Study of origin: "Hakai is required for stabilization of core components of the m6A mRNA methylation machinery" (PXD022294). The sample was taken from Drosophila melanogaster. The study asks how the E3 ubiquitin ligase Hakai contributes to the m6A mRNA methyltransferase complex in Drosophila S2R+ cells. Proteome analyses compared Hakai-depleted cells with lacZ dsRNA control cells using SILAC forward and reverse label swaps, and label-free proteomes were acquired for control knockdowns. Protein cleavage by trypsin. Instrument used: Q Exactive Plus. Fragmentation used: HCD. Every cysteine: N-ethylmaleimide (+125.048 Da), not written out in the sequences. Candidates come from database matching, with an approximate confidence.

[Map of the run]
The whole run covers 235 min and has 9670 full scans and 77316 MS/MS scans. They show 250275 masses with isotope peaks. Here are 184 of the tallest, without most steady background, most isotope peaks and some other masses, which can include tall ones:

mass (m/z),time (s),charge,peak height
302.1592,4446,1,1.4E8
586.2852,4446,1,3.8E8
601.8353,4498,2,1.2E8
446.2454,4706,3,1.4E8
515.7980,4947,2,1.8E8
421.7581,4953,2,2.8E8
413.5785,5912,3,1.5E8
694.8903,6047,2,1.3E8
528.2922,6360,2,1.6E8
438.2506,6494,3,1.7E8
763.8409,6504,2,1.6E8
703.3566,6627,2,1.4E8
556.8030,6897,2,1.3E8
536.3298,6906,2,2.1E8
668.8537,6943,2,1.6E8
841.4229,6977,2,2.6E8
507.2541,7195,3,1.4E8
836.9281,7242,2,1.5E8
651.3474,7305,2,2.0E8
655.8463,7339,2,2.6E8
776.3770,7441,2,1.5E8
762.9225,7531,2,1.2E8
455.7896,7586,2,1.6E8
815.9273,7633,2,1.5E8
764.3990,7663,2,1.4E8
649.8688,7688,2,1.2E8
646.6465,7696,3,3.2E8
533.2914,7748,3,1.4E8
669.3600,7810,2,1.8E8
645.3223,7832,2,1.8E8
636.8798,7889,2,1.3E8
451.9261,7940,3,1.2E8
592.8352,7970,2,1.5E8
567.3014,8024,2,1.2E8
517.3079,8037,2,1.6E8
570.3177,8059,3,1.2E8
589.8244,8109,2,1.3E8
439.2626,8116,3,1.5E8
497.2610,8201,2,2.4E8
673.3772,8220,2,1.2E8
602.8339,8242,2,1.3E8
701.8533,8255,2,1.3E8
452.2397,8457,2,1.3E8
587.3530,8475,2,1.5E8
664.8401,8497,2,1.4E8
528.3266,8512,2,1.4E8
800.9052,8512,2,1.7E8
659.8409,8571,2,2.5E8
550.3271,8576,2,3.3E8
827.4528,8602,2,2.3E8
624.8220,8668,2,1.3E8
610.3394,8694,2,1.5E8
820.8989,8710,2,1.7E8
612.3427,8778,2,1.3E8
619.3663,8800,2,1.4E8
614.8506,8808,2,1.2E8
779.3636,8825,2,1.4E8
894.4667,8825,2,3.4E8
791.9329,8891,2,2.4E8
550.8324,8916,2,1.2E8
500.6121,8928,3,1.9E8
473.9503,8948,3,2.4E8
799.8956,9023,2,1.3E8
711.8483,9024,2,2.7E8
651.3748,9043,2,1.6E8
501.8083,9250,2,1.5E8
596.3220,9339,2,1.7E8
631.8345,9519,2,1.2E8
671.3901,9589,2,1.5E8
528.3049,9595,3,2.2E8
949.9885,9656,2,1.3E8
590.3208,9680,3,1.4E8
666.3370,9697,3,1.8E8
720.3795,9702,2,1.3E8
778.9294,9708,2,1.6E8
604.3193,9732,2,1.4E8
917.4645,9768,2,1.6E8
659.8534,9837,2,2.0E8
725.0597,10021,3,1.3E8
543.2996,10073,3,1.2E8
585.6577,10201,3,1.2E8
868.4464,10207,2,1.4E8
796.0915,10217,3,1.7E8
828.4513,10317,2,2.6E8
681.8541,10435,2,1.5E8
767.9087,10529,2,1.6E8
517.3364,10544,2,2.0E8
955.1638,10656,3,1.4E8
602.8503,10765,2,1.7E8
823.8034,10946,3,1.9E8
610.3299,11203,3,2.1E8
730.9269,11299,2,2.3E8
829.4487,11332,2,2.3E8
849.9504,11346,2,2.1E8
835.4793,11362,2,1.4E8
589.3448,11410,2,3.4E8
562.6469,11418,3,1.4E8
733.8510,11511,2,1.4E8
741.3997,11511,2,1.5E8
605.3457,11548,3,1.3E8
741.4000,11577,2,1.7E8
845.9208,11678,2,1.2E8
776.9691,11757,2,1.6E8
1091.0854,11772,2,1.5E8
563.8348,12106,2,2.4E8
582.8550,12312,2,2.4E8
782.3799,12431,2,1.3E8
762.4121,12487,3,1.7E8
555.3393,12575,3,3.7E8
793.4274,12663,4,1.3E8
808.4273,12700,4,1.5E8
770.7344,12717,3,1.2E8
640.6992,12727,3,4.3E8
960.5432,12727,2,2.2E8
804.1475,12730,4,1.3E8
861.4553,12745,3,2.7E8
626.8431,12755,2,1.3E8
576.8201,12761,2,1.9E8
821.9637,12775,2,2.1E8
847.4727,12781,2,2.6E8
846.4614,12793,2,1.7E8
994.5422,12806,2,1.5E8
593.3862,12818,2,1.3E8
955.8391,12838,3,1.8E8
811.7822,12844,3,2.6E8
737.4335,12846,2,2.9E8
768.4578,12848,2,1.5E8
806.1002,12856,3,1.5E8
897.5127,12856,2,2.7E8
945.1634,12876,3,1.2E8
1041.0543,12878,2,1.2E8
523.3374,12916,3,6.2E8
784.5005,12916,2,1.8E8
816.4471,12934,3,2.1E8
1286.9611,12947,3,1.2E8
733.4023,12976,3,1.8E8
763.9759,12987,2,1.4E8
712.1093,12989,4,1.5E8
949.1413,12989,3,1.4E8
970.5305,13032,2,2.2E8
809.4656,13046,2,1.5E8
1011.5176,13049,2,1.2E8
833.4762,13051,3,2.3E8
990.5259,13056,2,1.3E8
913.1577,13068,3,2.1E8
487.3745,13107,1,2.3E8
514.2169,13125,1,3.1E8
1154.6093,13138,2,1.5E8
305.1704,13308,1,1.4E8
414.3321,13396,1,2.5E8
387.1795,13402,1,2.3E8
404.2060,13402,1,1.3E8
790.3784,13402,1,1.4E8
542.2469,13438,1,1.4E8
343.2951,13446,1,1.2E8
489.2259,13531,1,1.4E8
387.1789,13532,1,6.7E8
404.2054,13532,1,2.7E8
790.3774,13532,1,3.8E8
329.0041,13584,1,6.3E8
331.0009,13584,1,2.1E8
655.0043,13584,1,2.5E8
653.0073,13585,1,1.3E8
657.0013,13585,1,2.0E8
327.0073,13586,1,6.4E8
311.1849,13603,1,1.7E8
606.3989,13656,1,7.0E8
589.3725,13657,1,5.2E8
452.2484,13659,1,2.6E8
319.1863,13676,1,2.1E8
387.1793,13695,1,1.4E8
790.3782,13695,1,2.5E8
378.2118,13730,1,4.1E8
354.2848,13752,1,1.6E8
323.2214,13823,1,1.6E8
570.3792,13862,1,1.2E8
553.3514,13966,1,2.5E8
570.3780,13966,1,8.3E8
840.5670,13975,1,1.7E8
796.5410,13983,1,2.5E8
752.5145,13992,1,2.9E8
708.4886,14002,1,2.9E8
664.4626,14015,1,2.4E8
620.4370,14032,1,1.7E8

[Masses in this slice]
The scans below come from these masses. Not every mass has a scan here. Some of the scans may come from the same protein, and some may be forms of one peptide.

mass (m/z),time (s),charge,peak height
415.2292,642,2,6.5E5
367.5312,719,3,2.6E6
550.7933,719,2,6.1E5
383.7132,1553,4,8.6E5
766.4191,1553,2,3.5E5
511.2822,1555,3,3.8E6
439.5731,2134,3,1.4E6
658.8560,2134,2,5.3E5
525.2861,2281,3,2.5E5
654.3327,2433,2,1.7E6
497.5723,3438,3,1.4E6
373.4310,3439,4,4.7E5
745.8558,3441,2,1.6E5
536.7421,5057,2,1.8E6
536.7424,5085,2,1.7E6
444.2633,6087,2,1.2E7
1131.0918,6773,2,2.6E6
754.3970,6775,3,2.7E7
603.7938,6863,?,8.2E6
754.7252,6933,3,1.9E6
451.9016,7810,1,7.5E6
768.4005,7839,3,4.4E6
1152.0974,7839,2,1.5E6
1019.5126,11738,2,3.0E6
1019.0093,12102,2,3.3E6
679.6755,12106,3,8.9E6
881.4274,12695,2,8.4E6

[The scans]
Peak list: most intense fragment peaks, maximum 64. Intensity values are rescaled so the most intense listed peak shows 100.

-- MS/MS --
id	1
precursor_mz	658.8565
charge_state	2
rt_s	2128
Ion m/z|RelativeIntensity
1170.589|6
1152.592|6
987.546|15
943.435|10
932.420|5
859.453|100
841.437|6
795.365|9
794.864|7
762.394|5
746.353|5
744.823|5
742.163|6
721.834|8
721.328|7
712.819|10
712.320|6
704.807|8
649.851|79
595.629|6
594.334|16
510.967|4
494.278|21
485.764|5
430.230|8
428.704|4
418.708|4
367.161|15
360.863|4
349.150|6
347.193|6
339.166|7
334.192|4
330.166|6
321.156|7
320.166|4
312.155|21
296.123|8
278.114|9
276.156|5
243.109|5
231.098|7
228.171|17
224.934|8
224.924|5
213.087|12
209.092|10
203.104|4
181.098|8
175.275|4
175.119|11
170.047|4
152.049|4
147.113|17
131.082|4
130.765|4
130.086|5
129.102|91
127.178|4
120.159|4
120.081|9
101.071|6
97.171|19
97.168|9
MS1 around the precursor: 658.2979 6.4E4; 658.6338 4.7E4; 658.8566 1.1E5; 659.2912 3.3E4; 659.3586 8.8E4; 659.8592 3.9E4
Assignments: y1-H2O = 129.102, y1-NH3 = 130.086, y1 = 147.113, a2 = 203.104, b2-H2O = 213.087, internal VK = 228.171, b2 = 231.098, y2 = 276.156, b3-H2O = 312.155, b3 = 330.166, y3 = 347.193, y8(2+) = 430.230, b9(2+) = 485.764, y9(2+) = 494.278, y11(2+) = 594.334, p-H2O(2+) = 649.851, y7 = 762.394, y8-H2O = 841.437, y8 = 859.453, y9 = 987.546, b11-H2O = 1152.592
Putative peptide: ETVKPTVNTAEK, 99%

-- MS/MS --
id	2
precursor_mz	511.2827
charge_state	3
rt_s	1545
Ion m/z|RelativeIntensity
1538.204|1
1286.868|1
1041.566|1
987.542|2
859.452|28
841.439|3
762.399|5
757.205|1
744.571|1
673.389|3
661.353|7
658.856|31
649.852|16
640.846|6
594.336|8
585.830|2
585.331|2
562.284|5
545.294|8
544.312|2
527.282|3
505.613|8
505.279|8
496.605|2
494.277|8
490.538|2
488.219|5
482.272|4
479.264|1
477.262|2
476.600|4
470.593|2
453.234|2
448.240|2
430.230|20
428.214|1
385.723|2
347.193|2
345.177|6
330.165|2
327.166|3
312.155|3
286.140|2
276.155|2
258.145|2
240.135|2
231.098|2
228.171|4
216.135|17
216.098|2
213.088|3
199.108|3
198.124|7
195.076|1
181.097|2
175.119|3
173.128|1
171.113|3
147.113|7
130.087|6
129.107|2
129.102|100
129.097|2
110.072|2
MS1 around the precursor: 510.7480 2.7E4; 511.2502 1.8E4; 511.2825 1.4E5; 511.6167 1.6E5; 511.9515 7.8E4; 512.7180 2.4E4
Relative to scan 1, the neutral mass is about 215.13 Da heavier. The peaks in common include scan 1's y2, y3, y7, y8, y8(2+), y9, y9(2+) and y11(2+). Moved by the same mass: that scan's b3 to 545.294 (b5 here).
Assignments: y1-H2O = 129.102, y1-NH3 = 130.087, y1 = 147.113, b2-H2O = 198.124, b2-NH3 = 199.108, internal ET-H2O = 213.088, internal NT = 216.098, b2 = 216.135, internal VK = 228.171, internal ET = 231.098, y2-H2O = 258.145, y2 = 276.155, b3-H2O = 327.166, y3-NH3 = 330.165, b3 = 345.177, y3 = 347.193, b7(2+) = 385.723, b4-H2O = 428.214, y8(2+) = 430.230, y4 = 448.240, y13(3+) = 482.272, y9(2+) = 494.277, p-H2O(3+) = 505.279, p-NH3(3+) = 505.613, b5-H2O = 527.282, b5 = 545.294, y5 = 562.284, y11-H2O(2+) = 585.331, y11-H2O(2+) isotope = 585.830, y11(2+) = 594.336, y12-H2O(2+) = 649.852, y12(2+) = 658.856, y6 = 661.353, b6 = 673.389, y7 = 762.399, y8-H2O = 841.439, y8 = 859.452, y9 = 987.542
Putative peptide: SKETVKPTVNTAEK, 99%

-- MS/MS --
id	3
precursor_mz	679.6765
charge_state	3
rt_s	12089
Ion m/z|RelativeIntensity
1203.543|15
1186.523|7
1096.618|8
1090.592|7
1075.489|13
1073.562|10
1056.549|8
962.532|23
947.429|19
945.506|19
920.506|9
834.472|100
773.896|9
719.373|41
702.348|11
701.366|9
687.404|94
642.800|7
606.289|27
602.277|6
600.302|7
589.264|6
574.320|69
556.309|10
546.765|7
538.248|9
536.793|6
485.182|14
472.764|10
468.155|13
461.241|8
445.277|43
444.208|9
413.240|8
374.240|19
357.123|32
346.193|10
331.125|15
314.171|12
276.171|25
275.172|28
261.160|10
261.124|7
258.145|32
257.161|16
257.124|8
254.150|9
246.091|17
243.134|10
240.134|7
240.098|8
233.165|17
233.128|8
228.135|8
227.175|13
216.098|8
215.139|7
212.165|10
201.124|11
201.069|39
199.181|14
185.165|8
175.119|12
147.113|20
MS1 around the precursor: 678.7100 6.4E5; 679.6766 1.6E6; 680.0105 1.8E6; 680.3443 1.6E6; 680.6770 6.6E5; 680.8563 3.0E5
Assignments: y1 = 147.113, internal LE-CO = 215.139, internal SQ = 216.098, internal VQ = 228.135, internal FL-CO = 233.165, internal LE = 243.134, internal QQ = 257.124, y2-H2O = 257.161, y2-NH3 = 258.145, internal FL = 261.160, y2 = 275.172, b2 = 276.171, internal LEA = 314.171, internal SQD = 331.125, internal CQ = 357.123, y3 = 374.240, internal LEAV = 413.240, internal SQDI = 444.208, y4 = 445.277, internal FLEA = 461.241, y8-H2O(2+) = 472.764, internal CQQ = 485.182, y9-H2O(2+) = 536.793, b8(2+) = 538.248, y5-H2O = 556.309, y5 = 574.320, b5-NH3 = 589.264, b9(2+) = 602.277, b5 = 606.289, y6 = 687.404, b6-H2O = 701.366, b6-NH3 = 702.348, b6 = 719.373, y7 = 834.472, y8-NH3 = 945.506, b7 = 947.429, y8 = 962.532, y9-NH3 = 1073.562, b8 = 1075.489, y9 = 1090.592, b9-NH3 = 1186.523, b9 = 1203.543
Putative peptide: FKSQDICQQFLEAVQK, 99%

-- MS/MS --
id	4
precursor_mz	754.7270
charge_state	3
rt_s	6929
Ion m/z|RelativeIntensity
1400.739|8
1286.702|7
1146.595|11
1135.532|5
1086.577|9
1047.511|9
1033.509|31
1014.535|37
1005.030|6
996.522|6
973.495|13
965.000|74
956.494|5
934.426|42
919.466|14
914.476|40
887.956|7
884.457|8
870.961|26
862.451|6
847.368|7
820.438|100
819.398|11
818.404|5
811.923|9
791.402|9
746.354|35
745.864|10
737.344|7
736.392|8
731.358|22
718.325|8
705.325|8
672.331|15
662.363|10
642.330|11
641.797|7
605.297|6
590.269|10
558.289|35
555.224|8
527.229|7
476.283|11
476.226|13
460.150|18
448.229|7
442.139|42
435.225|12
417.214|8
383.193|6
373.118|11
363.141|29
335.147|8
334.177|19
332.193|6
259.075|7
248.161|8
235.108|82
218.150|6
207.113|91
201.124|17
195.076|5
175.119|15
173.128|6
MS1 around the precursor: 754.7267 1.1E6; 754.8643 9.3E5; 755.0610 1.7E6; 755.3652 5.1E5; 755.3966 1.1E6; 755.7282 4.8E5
Assignments: internal VT-CO = 173.128, internal VT = 201.124, a2 = 207.113, b2 = 235.108, y2 = 248.161, b3 = 334.177, b4-H2O = 417.214, b4 = 435.225, b6-H2O = 605.297, y6 = 731.358, y13(2+) = 736.392, y15-NH3(2+) = 811.923, y15(2+) = 820.438, y16-NH3(2+) = 862.451, y16(2+) = 870.961, y17(2+) = 914.476, y18-NH3(2+) = 956.494, y18(2+) = 965.000, y8 = 973.495, y19(2+) = 1014.535, y9 = 1086.577, y11 = 1286.702, y12 = 1400.739
Putative peptide: SFVTSTPAANSLINKPQ[Deamidated]EQTK, 50%; else SFVTSTPAANSLINKPQEQ[Deamidated]TK, 45%
The doubt is over which residue is modified.

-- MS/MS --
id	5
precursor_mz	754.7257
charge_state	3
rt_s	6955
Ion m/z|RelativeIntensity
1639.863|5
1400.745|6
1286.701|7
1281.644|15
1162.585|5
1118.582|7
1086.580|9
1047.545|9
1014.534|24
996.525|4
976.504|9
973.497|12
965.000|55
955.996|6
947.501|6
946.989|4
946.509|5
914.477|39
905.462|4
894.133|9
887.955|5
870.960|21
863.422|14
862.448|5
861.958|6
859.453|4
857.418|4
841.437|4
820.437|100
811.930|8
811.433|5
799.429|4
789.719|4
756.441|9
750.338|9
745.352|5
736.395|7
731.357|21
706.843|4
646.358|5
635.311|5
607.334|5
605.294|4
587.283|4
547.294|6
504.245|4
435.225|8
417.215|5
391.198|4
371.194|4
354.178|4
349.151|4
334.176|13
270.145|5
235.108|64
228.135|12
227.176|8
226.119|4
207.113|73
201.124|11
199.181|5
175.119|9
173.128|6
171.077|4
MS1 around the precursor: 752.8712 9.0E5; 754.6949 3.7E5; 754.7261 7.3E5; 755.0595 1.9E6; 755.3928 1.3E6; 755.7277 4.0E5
Assignments: internal VT-CO = 173.128, internal LI-CO = 199.181, internal VT = 201.124, a2 = 207.113, internal LI = 227.176, internal IN = 228.135, b2 = 235.108, internal TPA = 270.145, b3 = 334.176, internal PAAN = 354.178, b4-H2O = 417.215, b4 = 435.225, b5-H2O = 504.245, b6-H2O = 605.294, y6 = 731.357, y13(2+) = 736.395, y15-H2O(2+) = 811.433, y15-NH3(2+) = 811.930, y15(2+) = 820.437, y7-H2O = 841.437, y7 = 859.453, y16-H2O(2+) = 861.958, y16-NH3(2+) = 862.448, y16(2+) = 870.960, y17(2+) = 914.477, y18-H2O(2+) = 955.996, y18(2+) = 965.000, y8 = 973.497, y19(2+) = 1014.534, y9 = 1086.580, y11 = 1286.701, y12 = 1400.745, y15 = 1639.863
Putative peptide: SFVTSTPAANSLINKPQ[Deamidated]EQTK, 55%; else SFVTSTPAANSLINKPQEQ[Deamidated]TK, 40%
The doubt is over which residue is modified.

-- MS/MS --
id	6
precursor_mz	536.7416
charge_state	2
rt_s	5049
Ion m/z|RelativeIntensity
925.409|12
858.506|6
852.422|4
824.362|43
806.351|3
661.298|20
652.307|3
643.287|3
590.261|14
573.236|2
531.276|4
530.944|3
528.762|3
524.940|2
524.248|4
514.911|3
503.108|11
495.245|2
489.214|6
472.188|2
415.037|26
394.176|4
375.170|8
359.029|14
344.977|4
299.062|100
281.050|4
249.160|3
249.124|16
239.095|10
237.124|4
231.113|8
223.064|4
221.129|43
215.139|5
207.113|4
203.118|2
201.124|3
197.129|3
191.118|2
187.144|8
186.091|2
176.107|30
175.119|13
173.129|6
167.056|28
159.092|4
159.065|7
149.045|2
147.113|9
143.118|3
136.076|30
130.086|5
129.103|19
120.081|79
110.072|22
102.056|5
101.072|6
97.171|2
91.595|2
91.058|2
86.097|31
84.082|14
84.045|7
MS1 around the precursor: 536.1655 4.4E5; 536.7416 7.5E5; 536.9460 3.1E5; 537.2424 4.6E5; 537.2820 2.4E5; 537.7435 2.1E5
Assignments: immonium K-NH3 = 84.082, immonium F = 120.081, y1-H2O = 129.103, y1-NH3 = 130.086, immonium Y = 136.076, y1 = 147.113, a2 = 221.129, b2-H2O = 231.113, b2 = 249.124, y2 = 375.170, b3-H2O = 394.176, y3-NH3 = 472.188, y3 = 489.214, y4-NH3 = 573.236, y4 = 590.261, y5-H2O = 643.287, y5 = 661.298, y6-H2O = 806.351, y6 = 824.362, y7 = 925.409
Putative peptide: FTYATNCK, 99%

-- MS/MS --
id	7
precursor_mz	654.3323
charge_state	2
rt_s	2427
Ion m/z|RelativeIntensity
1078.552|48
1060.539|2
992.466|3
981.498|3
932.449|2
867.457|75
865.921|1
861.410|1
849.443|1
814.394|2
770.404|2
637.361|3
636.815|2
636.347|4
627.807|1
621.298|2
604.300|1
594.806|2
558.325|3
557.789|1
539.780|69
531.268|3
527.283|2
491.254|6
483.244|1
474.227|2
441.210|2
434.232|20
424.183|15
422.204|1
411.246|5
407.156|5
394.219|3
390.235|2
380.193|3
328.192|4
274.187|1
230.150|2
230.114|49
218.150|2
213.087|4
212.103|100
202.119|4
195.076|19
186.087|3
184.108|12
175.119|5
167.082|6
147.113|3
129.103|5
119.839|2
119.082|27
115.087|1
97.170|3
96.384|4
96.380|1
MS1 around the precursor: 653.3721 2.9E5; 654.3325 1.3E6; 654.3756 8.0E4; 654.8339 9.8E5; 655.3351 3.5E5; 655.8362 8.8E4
Assignments: y1-H2O = 129.103, y1 = 147.113, a2 = 202.119, b2-H2O = 212.103, b2-NH3 = 213.087, y2 = 218.150, b2 = 230.114, y7(2+) = 328.192, y4 = 390.235, b4-NH3 = 424.183, y9(2+) = 434.232, b4 = 441.210, y10(2+) = 491.254, y11-NH3(2+) = 531.268, y11(2+) = 539.780, y6 = 558.325, y12-H2O(2+) = 594.806, y7-H2O = 637.361, y8 = 770.404, y9-H2O = 849.443, y9 = 867.457, y10 = 981.498, y11-H2O = 1060.539, y11 = 1078.552
Putative peptide: TQPNPDPPATAAK, 99%

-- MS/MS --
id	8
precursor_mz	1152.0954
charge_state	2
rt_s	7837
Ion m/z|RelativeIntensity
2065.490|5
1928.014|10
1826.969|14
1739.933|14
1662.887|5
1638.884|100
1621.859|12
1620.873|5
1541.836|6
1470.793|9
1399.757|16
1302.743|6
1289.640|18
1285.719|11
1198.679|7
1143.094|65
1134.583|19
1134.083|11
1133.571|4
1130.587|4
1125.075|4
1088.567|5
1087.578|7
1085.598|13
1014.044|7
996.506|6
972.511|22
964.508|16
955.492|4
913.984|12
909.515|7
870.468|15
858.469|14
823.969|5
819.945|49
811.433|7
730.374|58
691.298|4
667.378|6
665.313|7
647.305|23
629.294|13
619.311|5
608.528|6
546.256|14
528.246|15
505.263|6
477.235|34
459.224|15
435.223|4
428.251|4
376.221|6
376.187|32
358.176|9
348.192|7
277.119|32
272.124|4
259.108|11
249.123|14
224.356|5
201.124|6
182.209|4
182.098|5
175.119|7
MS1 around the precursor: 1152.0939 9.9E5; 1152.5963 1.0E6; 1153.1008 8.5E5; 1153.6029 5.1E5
Assignments: internal VT = 201.124, a2 = 249.123, b2-H2O = 259.108, b2 = 277.119, a3 = 348.192, b3-H2O = 358.176, b3 = 376.187, y3 = 376.221, internal NSLI = 428.251, internal FVTS = 435.223, b4-H2O = 459.224, b4 = 477.235, y4 = 505.263, b5-H2O = 546.256, b6-H2O = 647.305, b6 = 665.313, y6 = 730.374, y15-NH3(2+) = 811.433, y15(2+) = 819.945, y7 = 858.469, y16(2+) = 870.468, y17(2+) = 913.984, y8-NH3 = 955.492, y8 = 972.511, y19(2+) = 1014.044, y9 = 1085.598, y20(2+) = 1087.578, p-H2O(2+) = 1143.094, y10 = 1198.679, y11 = 1285.719, y12 = 1399.757, y13 = 1470.793, y14 = 1541.836, y15-H2O = 1620.873, y15-NH3 = 1621.859, y15 = 1638.884, y16 = 1739.933, y17 = 1826.969
Putative peptide: [Acetyl]-SFVTSTPAANSLINKPQEQTK, 85%

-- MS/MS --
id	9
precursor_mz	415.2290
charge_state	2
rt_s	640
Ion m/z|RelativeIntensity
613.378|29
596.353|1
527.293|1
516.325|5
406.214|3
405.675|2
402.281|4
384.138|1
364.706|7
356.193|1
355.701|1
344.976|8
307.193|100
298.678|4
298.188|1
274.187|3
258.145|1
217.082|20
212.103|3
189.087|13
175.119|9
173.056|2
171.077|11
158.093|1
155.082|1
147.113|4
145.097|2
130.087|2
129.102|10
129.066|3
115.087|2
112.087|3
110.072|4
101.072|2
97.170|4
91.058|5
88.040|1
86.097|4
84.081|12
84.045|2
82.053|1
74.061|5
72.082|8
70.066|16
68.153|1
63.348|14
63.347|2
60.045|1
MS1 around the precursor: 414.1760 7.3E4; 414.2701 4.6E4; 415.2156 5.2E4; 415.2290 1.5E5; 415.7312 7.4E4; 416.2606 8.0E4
Assignments: immonium P = 70.066, immonium V = 72.082, a1 = 74.061, immonium K-NH3 = 84.081, immonium D = 88.040, immonium R-NH3 = 112.087, y1-NH3 = 158.093, y1 = 175.119, a2 = 189.087, internal PN = 212.103, b2 = 217.082, y2 = 274.187, y5-NH3(2+) = 298.678, y5(2+) = 307.193, y6-H2O(2+) = 355.701, y6-NH3(2+) = 356.193, y6(2+) = 364.706, y3 = 402.281, y4 = 516.325, y5-NH3 = 596.353, y5 = 613.378
Putative peptide: TDPNKVR, 99%

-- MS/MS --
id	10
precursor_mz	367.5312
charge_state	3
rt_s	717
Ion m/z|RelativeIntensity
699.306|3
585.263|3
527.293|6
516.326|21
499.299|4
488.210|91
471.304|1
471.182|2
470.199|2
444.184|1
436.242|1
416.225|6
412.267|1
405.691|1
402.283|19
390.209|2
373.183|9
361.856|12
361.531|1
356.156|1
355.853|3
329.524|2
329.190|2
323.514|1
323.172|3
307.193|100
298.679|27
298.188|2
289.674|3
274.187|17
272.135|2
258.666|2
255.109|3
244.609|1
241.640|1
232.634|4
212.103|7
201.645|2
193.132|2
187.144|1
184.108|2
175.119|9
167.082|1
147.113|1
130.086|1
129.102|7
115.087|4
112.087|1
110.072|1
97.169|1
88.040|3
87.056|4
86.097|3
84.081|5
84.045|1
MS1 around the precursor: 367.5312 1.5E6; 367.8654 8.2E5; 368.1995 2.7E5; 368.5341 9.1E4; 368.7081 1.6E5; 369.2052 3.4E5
Relative to scan 9, this peptide measures about 271.13 Da heavier. Shared peaks include that scan's y1, y2, y3, y4 and y5(2+). Moved by the same mass: scan 9's b2 to 488.210 (b4 here).
Assignments: immonium K-NH3 = 84.081, immonium N = 87.056, a1 = 88.040, immonium R-NH3 = 112.087, y1 = 175.119, internal PN-CO = 184.108, y3-NH3(2+) = 193.132, y3(2+) = 201.645, internal PN = 212.103, b4(2+) = 244.609, b2-NH3 = 255.109, y4(2+) = 258.666, b2 = 272.135, y2 = 274.187, y5-NH3(2+) = 298.679, y5(2+) = 307.193, y8(3+) = 329.190, y8(3+) isotope = 329.524, b3-NH3 = 356.156, p-H2O(3+) = 361.531, p-NH3(3+) = 361.856, b3 = 373.183, y3 = 402.283, b7-NH3(2+) = 405.691, b4-H2O = 470.199, b4-NH3 = 471.182, b4 = 488.210, y4-NH3 = 499.299, y4 = 516.326, b5 = 585.263, b6 = 699.306
Putative peptide: DRTDPNKVR, 99%

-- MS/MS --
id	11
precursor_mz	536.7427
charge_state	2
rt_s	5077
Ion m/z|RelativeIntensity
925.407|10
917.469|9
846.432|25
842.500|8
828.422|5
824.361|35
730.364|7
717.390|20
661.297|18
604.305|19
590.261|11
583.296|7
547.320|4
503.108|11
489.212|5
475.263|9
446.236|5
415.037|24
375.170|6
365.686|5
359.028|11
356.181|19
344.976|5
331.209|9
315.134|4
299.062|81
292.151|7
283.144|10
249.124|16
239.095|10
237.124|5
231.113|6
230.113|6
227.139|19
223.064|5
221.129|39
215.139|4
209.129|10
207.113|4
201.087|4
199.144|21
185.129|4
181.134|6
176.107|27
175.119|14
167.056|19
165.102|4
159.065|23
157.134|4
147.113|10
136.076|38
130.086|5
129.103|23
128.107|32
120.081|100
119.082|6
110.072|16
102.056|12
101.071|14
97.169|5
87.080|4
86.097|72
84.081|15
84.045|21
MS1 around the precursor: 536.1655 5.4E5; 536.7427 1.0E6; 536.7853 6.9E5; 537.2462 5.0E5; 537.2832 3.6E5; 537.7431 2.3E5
The same precursor as scan 6 and at about the same time. The peaks in common include scan 6's b2, y1, y2, y3, y4, y5, y6 and y7.
Assignments: immonium K-NH3 = 84.081, immonium F = 120.081, y1-H2O = 129.103, y1-NH3 = 130.086, immonium Y = 136.076, y1 = 147.113, a2 = 221.129, b2-H2O = 231.113, b2 = 249.124, y2 = 375.170, y3 = 489.212, y4 = 590.261, y5 = 661.297, y6 = 824.361, y7 = 925.407
Putative peptide: FTYATNCK, 99%

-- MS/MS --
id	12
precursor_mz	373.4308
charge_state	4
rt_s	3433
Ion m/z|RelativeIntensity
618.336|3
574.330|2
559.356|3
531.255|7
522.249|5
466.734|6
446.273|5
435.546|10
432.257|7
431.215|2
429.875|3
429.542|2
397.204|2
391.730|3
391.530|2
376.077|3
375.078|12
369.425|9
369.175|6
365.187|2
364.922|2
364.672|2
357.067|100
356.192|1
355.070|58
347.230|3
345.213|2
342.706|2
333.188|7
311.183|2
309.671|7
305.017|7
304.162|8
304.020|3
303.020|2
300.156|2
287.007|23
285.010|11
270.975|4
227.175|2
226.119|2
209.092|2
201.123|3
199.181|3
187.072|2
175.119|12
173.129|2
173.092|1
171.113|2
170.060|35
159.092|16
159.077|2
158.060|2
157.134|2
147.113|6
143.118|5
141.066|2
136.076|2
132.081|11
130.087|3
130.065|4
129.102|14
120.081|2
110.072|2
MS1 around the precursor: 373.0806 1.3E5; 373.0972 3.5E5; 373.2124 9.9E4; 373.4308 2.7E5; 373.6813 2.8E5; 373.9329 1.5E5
Assignments: immonium W = 159.092, y1 = 175.119, y2 = 304.162, y4(2+) = 309.671, y5-H2O(2+) = 365.187, p-NH3(4+) = 369.175, p-NH3(4+) isotope = 369.425, y9(3+) = 397.204, y6(2+) = 431.215, y3 = 432.257, y10(3+) = 435.546, y7(2+) = 466.734, y8-H2O(2+) = 522.249, y8(2+) = 531.255, y4 = 618.336
Putative peptide: WDKEANEWKER, 99%

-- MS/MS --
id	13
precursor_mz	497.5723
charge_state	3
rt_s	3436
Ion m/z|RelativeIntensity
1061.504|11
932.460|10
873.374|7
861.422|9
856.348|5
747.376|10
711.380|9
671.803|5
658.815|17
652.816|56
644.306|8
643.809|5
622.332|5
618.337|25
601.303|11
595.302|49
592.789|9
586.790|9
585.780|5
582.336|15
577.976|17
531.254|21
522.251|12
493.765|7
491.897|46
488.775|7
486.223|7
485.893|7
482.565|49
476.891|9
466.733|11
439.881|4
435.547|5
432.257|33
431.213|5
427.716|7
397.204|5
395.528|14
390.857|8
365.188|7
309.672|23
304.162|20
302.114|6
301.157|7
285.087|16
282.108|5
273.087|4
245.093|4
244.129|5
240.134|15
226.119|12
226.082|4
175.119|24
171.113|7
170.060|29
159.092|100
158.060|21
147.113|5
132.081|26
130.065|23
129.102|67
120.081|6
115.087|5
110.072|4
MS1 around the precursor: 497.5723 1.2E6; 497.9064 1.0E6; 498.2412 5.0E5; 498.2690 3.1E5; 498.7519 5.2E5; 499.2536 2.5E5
Same neutral mass as scan 12, in a different charge state and at about the same time. Recurring here: scan 12's y3, y4, y4(2+), y6(2+), y7(2+), y8(2+), y9(3+) and y10(3+).
Assignments: immonium W = 159.092, y1 = 175.119, internal DK = 244.129, y4-NH3(2+) = 301.157, b2 = 302.114, y2 = 304.162, y4(2+) = 309.672, y5-H2O(2+) = 365.188, y9(3+) = 397.204, y6(2+) = 431.213, y3 = 432.257, y10(3+) = 435.547, y7(2+) = 466.733, p-NH3(3+) = 491.897, y8-H2O(2+) = 522.251, y8(2+) = 531.254, y9-NH3(2+) = 586.790, y9(2+) = 595.302, y4 = 618.337, y10-H2O(2+) = 643.809, y10-NH3(2+) = 644.306, y10(2+) = 652.816, y5 = 747.376, b7-NH3 = 856.348, y6 = 861.422, b7 = 873.374, y7 = 932.460, y8 = 1061.504
Putative peptide: WDKEANEWKER, 99%

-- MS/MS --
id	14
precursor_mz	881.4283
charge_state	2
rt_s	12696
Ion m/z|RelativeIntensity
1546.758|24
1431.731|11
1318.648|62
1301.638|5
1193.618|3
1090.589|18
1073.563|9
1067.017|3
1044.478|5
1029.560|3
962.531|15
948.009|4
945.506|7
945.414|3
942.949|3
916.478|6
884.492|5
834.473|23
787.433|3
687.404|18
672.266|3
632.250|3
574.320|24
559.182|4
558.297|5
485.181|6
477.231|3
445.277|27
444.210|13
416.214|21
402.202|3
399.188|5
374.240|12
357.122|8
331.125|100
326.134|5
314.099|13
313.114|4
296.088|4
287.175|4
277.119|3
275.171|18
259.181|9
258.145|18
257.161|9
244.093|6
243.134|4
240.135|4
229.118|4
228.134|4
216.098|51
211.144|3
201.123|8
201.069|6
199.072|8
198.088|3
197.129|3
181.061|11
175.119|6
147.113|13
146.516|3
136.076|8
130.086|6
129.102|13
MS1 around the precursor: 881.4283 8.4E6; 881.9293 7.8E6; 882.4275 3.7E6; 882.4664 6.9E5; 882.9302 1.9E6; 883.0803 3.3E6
Against scan 3, this peptide measures about 275.17 Da lighter. Recurring here: scan 3's y2, y3, y4, y5, y6, y7, y8 and y9. Moved by the same mass: scan 3's b5 to 331.125 (b3 here), b6 to 444.210 (b4 here), b7 to 672.266 (b5 here).
Assignments: y1-H2O = 129.102, y1-NH3 = 130.086, y1 = 147.113, b2-H2O = 198.088, b2-NH3 = 199.072, internal DI-CO = 201.123, b2 = 216.098, internal VQ = 228.134, internal DI = 229.118, internal LE = 243.134, internal QD = 244.093, y2-H2O = 257.161, y2-NH3 = 258.145, y2 = 275.171, b3-H2O = 313.114, b3-NH3 = 314.099, b3 = 331.125, internal CQ = 357.122, y3 = 374.240, a4 = 416.214, b4 = 444.210, y4 = 445.277, internal CQQ = 485.181, y5 = 574.320, internal CQQF = 632.250, b5 = 672.266, y6 = 687.404, y7 = 834.473, y8-NH3 = 945.506, y8 = 962.531, y9-NH3 = 1073.563, y9 = 1090.589, y10 = 1318.648, y11 = 1431.731, y12 = 1546.758
Putative peptide: SQDICQQFLEAVQK, 99%

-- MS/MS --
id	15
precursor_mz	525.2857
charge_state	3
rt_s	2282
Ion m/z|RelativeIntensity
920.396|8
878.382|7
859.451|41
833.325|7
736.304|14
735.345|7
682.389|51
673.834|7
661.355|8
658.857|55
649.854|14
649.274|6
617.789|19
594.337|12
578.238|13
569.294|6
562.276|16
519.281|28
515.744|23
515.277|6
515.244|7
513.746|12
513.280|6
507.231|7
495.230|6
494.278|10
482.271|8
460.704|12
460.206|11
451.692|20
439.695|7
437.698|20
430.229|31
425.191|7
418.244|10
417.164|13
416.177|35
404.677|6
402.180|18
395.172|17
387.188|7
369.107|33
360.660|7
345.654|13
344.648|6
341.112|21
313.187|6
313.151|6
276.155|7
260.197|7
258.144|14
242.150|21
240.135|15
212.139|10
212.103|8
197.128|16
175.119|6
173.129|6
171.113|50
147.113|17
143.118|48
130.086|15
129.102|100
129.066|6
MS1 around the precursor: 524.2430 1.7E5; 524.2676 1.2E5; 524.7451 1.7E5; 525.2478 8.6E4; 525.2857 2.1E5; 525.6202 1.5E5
Against scan 2, this peptide measures about 42.01 Da heavier. The peaks in common include scan 2's y2, y6, y8, y8(2+), y9(2+), y11(2+), y12(2+) and y13(3+). Shifted by that mass: that scan's b2 to 258.144, b3 to 387.188.
Assignments: y1-H2O = 129.102, y1-NH3 = 130.086, y1 = 147.113, b2-H2O = 240.135, b2 = 258.144, y2 = 276.155, b3 = 387.188, internal NTAE = 416.177, y8(2+) = 430.229, y13(3+) = 482.271, y9(2+) = 494.278, p-H2O(3+) = 519.281, b5-H2O = 569.294, y11(2+) = 594.337, b12(2+) = 649.854, y12(2+) = 658.857, y6 = 661.355, y8 = 859.451
Putative peptide: [Acetyl]-SKETVKPTVNTAEK, 85%

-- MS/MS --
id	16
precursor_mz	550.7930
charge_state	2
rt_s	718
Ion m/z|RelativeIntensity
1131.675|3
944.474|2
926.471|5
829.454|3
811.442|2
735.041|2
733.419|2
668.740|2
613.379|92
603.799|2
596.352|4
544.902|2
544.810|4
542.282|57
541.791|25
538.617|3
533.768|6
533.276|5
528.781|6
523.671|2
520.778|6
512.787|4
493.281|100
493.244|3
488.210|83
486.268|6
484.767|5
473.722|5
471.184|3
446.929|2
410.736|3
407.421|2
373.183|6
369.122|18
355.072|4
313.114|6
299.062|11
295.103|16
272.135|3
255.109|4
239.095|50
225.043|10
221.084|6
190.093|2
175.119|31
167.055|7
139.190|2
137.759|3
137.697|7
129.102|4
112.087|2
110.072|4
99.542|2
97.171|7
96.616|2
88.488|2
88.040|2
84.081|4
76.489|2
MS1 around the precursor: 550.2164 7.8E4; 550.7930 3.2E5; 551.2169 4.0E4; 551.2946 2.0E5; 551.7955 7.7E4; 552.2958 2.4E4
The same neutral mass as scan 10, in a different charge state and at about the same time. The peaks in common include that scan's b2, b3, b4 and y1.
Assignments: immonium K-NH3 = 84.081, a1 = 88.040, immonium R-NH3 = 112.087, y1 = 175.119, b2-NH3 = 255.109, b2 = 272.135, b3 = 373.183, b4-NH3 = 471.184, y8-NH3(2+) = 484.767, b4 = 488.210, y8(2+) = 493.281, p-H2O(2+) = 541.791, p-NH3(2+) = 542.282, y5-NH3 = 596.352, y5 = 613.379, y7-H2O = 811.442, y7 = 829.454, b8 = 926.471
Putative peptide: DRTDPNKVR, 99%

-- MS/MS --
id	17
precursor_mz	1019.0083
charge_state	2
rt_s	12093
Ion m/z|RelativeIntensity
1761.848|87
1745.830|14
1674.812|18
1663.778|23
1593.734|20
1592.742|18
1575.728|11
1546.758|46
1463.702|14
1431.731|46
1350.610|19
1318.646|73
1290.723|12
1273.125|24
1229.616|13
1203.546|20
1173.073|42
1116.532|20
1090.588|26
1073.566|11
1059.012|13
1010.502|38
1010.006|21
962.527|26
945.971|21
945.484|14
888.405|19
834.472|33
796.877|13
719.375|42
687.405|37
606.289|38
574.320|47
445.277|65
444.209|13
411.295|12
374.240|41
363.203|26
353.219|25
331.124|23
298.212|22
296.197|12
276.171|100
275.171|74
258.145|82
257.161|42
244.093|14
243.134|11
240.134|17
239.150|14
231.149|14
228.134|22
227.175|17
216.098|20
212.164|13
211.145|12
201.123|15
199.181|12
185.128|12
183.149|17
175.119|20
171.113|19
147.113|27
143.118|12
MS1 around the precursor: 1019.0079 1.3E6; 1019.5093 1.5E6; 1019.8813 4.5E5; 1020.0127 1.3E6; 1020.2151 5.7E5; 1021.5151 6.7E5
The same neutral mass as scan 3, in a different charge state and at about the same time. Recurring here: that scan's y2, y3, y4, y5, y6, y7, y8 and y9.
Assignments: internal AV-CO = 143.118, y1 = 147.113, internal AV = 171.113, internal SQ = 216.098, internal VQ = 228.134, internal LE = 243.134, internal QD = 244.093, y2-H2O = 257.161, y2-NH3 = 258.145, y2 = 275.171, b2 = 276.171, internal SQD = 331.124, b3 = 363.203, y3 = 374.240, internal SQDI = 444.209, y4 = 445.277, y5 = 574.320, b5 = 606.289, y6 = 687.405, b6 = 719.375, b12(2+) = 796.877, y7 = 834.472, y15(2+) = 945.484, y8 = 962.527, p-H2O(2+) = 1010.006, p-NH3(2+) = 1010.502, y9-NH3 = 1073.566, y9 = 1090.588, b9 = 1203.546, y10 = 1318.646, b10 = 1350.610, y11 = 1431.731, b11 = 1463.702, y12 = 1546.758, b12-NH3 = 1575.728, b12 = 1592.742, b12 isotope = 1593.734, b13 = 1663.778, y13 = 1674.812, b14-NH3 = 1745.830, y14 = 1761.848
Putative peptide: FKSQDICQQFLEAVQK, 99%

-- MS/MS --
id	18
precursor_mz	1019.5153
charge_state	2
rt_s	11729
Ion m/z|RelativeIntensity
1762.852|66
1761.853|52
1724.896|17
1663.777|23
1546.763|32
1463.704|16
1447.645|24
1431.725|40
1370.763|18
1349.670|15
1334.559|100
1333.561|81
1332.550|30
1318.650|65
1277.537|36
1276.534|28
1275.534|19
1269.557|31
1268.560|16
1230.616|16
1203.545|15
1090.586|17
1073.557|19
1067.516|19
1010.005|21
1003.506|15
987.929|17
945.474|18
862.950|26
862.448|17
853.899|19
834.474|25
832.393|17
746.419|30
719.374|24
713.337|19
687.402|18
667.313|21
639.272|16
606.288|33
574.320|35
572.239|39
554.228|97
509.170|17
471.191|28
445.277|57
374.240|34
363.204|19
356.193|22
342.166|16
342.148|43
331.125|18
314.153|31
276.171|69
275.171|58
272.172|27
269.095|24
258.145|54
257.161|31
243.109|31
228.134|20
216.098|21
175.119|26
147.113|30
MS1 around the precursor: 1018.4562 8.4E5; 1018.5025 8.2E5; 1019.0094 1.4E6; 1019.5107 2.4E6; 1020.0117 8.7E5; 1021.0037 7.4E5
Assignments: y1 = 147.113, internal SQ = 216.098, internal VQ = 228.134, y2-H2O = 257.161, y2-NH3 = 258.145, y2 = 275.171, b2 = 276.171, internal IC-CO = 314.153, internal SQD = 331.125, internal IC = 342.148, b3 = 363.204, y3 = 374.240, y4 = 445.277, y5 = 574.320, b5 = 606.288, y6 = 687.402, b6 = 719.374, b13(2+) = 832.393, y7 = 834.474, y15(2+) = 945.474, p-H2O(2+) = 1010.005, y9-NH3 = 1073.557, y9 = 1090.586, b9 = 1203.545, y10 = 1318.650, y11 = 1431.725, b11 = 1463.704, y12 = 1546.763, b13 = 1663.777, y14 = 1761.853, b14 = 1762.852
Putative peptide: FKSQDICQQFLEAVQK as its M+1 isotope, 99%

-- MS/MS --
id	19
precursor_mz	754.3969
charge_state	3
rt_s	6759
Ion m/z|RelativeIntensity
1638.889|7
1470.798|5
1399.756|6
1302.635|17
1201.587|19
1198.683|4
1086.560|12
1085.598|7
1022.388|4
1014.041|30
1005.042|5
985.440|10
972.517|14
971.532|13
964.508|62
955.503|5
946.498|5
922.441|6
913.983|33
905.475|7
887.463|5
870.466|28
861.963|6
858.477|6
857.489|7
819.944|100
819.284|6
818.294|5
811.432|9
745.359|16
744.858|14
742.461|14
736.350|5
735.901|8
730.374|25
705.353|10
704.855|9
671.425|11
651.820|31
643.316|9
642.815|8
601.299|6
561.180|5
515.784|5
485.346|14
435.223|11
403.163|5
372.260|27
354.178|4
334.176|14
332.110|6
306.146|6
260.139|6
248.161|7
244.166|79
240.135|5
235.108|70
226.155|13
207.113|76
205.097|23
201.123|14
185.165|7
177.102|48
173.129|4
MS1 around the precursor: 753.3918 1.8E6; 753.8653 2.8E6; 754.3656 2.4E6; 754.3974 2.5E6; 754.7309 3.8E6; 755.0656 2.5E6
Against scan 8, this peptide measures about 42.01 Da lighter. The peaks in common include that scan's y10, y12, y13, y15, y15(2+), y16(2+), y17(2+) and y19(2+). Shifted by that mass: scan 8's b2 to 235.108, b3 to 334.176, b4 to 435.223.
Assignments: internal VT-CO = 173.129, internal VT = 201.123, a2 = 207.113, internal KP = 226.155, b2 = 235.108, internal PAA = 240.135, y2 = 248.161, b3 = 334.176, internal PAAN = 354.178, b4 = 435.223, y6 = 730.374, y13(2+) = 735.901, y15-NH3(2+) = 811.432, y15(2+) = 819.944, y7 = 858.477, y16-NH3(2+) = 861.963, y16(2+) = 870.466, y17-NH3(2+) = 905.475, y17(2+) = 913.983, y18(2+) = 964.508, y8 = 972.517, y19-H2O(2+) = 1005.042, y19(2+) = 1014.041, y9 = 1085.598, y10 = 1198.683, y12 = 1399.756, y13 = 1470.798, y15 = 1638.889
Putative peptide: SFVTSTPAANSLINKPQEQTK, 99%
Probably co-isolated: GFTDDNDAWLKPK [z=2] - b2 = 205.097, y2 = 244.166, b3 = 306.146, y3 = 372.260, y4 = 485.346, y5 = 671.425, y6 = 742.461, y7 = 857.489, y8 = 971.532, b9 = 1022.388, y9 = 1086.560, y10 = 1201.587, y11 = 1302.635

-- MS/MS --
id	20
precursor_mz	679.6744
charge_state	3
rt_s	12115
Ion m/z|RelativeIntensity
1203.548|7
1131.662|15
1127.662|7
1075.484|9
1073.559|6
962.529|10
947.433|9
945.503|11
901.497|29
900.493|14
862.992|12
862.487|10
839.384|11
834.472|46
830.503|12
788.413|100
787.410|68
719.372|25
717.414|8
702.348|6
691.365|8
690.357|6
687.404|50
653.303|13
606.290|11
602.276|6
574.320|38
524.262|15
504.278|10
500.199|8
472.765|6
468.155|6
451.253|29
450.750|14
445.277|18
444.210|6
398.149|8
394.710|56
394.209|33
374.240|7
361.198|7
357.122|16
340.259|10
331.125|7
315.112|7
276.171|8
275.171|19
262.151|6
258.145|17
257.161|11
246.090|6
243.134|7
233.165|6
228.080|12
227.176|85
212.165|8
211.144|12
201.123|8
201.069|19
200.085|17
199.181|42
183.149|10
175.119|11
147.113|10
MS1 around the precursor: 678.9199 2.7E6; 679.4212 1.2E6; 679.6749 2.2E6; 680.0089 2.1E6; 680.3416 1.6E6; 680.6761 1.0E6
The same neutral mass as scan 17, at another charge and at about the same time. Shared peaks include that scan's y1, y2, y3, y4, y5, y6, y7 and y8.
Assignments: y1 = 147.113, y2-H2O = 257.161, y2-NH3 = 258.145, y2 = 275.171, b2 = 276.171, internal SQD = 331.125, y3 = 374.240, internal SQDI = 444.210, y4 = 445.277, y8-H2O(2+) = 472.765, y5 = 574.320, b9(2+) = 602.276, b5 = 606.290, y6 = 687.404, b6-NH3 = 702.348, b6 = 719.372, y7 = 834.472, y8-NH3 = 945.503, b7 = 947.433, y8 = 962.529, y9-NH3 = 1073.559, b8 = 1075.484, b9 = 1203.548
Putative peptide: FKSQDICQQFLEAVQK, 99%

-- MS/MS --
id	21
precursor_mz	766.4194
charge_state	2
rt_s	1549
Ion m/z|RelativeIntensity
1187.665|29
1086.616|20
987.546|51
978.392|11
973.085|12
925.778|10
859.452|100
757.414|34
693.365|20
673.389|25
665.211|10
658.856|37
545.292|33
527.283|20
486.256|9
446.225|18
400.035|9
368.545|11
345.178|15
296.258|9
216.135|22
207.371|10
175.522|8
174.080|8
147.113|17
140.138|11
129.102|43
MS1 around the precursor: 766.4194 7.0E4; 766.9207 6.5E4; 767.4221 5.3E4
The same neutral mass as scan 2, in a different charge state and at about the same time. Shared peaks include scan 2's b2, b3, b5, b6, y1, y8, y9 and y12(2+).
Assignments: y1-H2O = 129.102, y1 = 147.113, b2 = 216.135, b3 = 345.178, b4 = 446.225, b5-H2O = 527.283, b5 = 545.292, y12(2+) = 658.856, b6 = 673.389, b13(2+) = 693.365, p-H2O(2+) = 757.414, y8 = 859.452, y9 = 987.546, y10 = 1086.616, y11 = 1187.665
Putative peptide: SKETVKPTVNTAEK, 90%

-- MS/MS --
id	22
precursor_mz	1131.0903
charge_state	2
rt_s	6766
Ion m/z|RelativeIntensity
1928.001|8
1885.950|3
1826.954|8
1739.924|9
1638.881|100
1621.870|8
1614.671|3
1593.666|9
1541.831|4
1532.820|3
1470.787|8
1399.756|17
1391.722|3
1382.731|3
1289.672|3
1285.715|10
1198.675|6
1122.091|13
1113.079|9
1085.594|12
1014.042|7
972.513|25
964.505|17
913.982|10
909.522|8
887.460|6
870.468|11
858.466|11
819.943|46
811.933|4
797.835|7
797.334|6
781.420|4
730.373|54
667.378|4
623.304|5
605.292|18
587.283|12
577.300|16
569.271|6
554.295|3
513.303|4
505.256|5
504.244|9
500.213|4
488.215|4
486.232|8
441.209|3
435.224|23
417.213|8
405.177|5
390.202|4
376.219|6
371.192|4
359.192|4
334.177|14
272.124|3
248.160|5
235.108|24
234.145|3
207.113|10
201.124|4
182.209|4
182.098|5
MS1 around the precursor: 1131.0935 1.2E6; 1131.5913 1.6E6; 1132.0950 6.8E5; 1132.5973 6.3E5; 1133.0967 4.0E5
The same neutral mass as scan 19, in a different charge state and at about the same time. Shared peaks include that scan's y12, y13, y15, y15(2+), y16(2+), y17(2+), y18(2+) and y19(2+).
Assignments: internal VT = 201.124, a2 = 207.113, b2 = 235.108, y2 = 248.160, b3 = 334.177, y3-NH3 = 359.192, y3 = 376.219, b4-H2O = 417.213, b4 = 435.224, internal PAANS = 441.209, b5-H2O = 504.244, y4 = 505.256, internal PAANSL = 554.295, b6-H2O = 605.292, b6 = 623.304, y6 = 730.373, y15(2+) = 819.943, y7 = 858.466, y16(2+) = 870.468, y17(2+) = 913.982, y18(2+) = 964.505, y8 = 972.513, y19(2+) = 1014.042, y9 = 1085.594, p-H2O(2+) = 1122.091, y10 = 1198.675, y11 = 1285.715, b13 = 1289.672, y12-NH3 = 1382.731, y12 = 1399.756, y13 = 1470.787, y14 = 1541.831, y15-NH3 = 1621.870, y15 = 1638.881, y16 = 1739.924, y17 = 1826.954, b18 = 1885.950, y18 = 1928.001
Putative peptide: SFVTSTPAANSLINKPQEQTK, 99%

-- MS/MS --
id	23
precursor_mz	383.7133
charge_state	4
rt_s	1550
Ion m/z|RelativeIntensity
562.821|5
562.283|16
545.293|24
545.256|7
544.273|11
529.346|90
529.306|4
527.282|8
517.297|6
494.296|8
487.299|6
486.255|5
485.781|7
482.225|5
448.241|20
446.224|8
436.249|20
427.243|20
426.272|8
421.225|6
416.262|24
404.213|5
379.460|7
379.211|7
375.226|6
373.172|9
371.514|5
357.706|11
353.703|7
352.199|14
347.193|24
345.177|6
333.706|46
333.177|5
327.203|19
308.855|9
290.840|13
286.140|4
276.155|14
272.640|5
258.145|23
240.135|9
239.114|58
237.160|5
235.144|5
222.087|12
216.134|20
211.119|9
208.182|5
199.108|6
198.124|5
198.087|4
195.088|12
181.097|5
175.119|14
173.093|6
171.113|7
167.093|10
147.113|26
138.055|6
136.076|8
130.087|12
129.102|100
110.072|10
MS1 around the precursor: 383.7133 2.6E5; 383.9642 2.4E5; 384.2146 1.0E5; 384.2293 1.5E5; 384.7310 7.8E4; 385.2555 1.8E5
Same neutral mass as scan 21, in a different charge state and at about the same time. Recurring here: scan 21's b2, b3, b4, b5 and y1.
Assignments: y1-H2O = 129.102, y1-NH3 = 130.087, y1 = 147.113, b3(2+) = 173.093, b2-H2O = 198.124, b2-NH3 = 199.108, b2 = 216.134, y2-H2O = 258.145, y5-H2O(2+) = 272.640, y2 = 276.155, internal KPT = 327.203, b3 = 345.177, y3 = 347.193, p-H2O(4+) = 379.211, p-NH3(4+) = 379.460, y8-H2O(2+) = 421.225, internal TVKP = 426.272, b8-H2O(2+) = 427.243, b8(2+) = 436.249, b4 = 446.224, y4 = 448.241, b9(2+) = 485.781, a5 = 517.297, b5-H2O = 527.282, y5-H2O = 544.273, y5-NH3 = 545.256, b5 = 545.293, y5 = 562.283
Putative peptide: SKETVKPTVNTAEK, 99%

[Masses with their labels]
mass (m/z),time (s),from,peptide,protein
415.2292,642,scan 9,TDPNKVR,Nup358
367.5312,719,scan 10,DRTDPNKVR,Nup358
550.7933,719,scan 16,DRTDPNKVR,Nup358
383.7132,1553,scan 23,SKETVKPTVNTAEK,Nup358
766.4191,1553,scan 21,SKETVKPTVNTAEK,Nup358
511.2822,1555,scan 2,SKETVKPTVNTAEK,Nup358
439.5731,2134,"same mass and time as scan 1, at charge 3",ETVKPTVNTAEK,Nup358
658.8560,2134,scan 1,ETVKPTVNTAEK,Nup358
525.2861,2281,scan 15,[Acetyl]-SKETVKPTVNTAEK,Nup358
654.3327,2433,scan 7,TQPNPDPPATAAK,Nup358
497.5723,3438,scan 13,WDKEANEWKER,Nup358
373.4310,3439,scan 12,WDKEANEWKER,Nup358
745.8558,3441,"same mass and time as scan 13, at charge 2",WDKEANEWKER,Nup358
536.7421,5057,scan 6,FTYATNCK,Nup358
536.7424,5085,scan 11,FTYATNCK,Nup358
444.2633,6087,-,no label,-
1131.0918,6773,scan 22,SFVTSTPAANSLINKPQEQTK,Nup358
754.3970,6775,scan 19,SFVTSTPAANSLINKPQEQTK,Nup358
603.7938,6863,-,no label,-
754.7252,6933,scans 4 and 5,SFVTSTPAANSLINKPQ[Deamidated]EQTK (site uncertain),Nup358
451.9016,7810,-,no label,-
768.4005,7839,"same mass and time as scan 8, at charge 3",[Acetyl]-SFVTSTPAANSLINKPQEQTK,Nup358
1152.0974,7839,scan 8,[Acetyl]-SFVTSTPAANSLINKPQEQTK,Nup358
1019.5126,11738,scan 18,FKSQDICQQFLEAVQK as its M+1 isotope,Nup358
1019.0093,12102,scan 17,FKSQDICQQFLEAVQK,Nup358
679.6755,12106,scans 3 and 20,FKSQDICQQFLEAVQK,Nup358
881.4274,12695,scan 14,SQDICQQFLEAVQK,Nup358

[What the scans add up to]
- Scans 1, 2, 3, 4, 5, 6, 7, 8, 9, 10, 11, 12, 13, 14, 15, 16, 17, 18, 19, 20, 21, 22 and 23: 10 peptides of E3 SUMO-protein ligase RanBP2 (Nup358, A0A0B4K7J2). These scans cover residues 1445-1458, 1470-1503, 1638-1648, 1658-1666, 1689-1696 and 1720-1735 of its 2718 residues.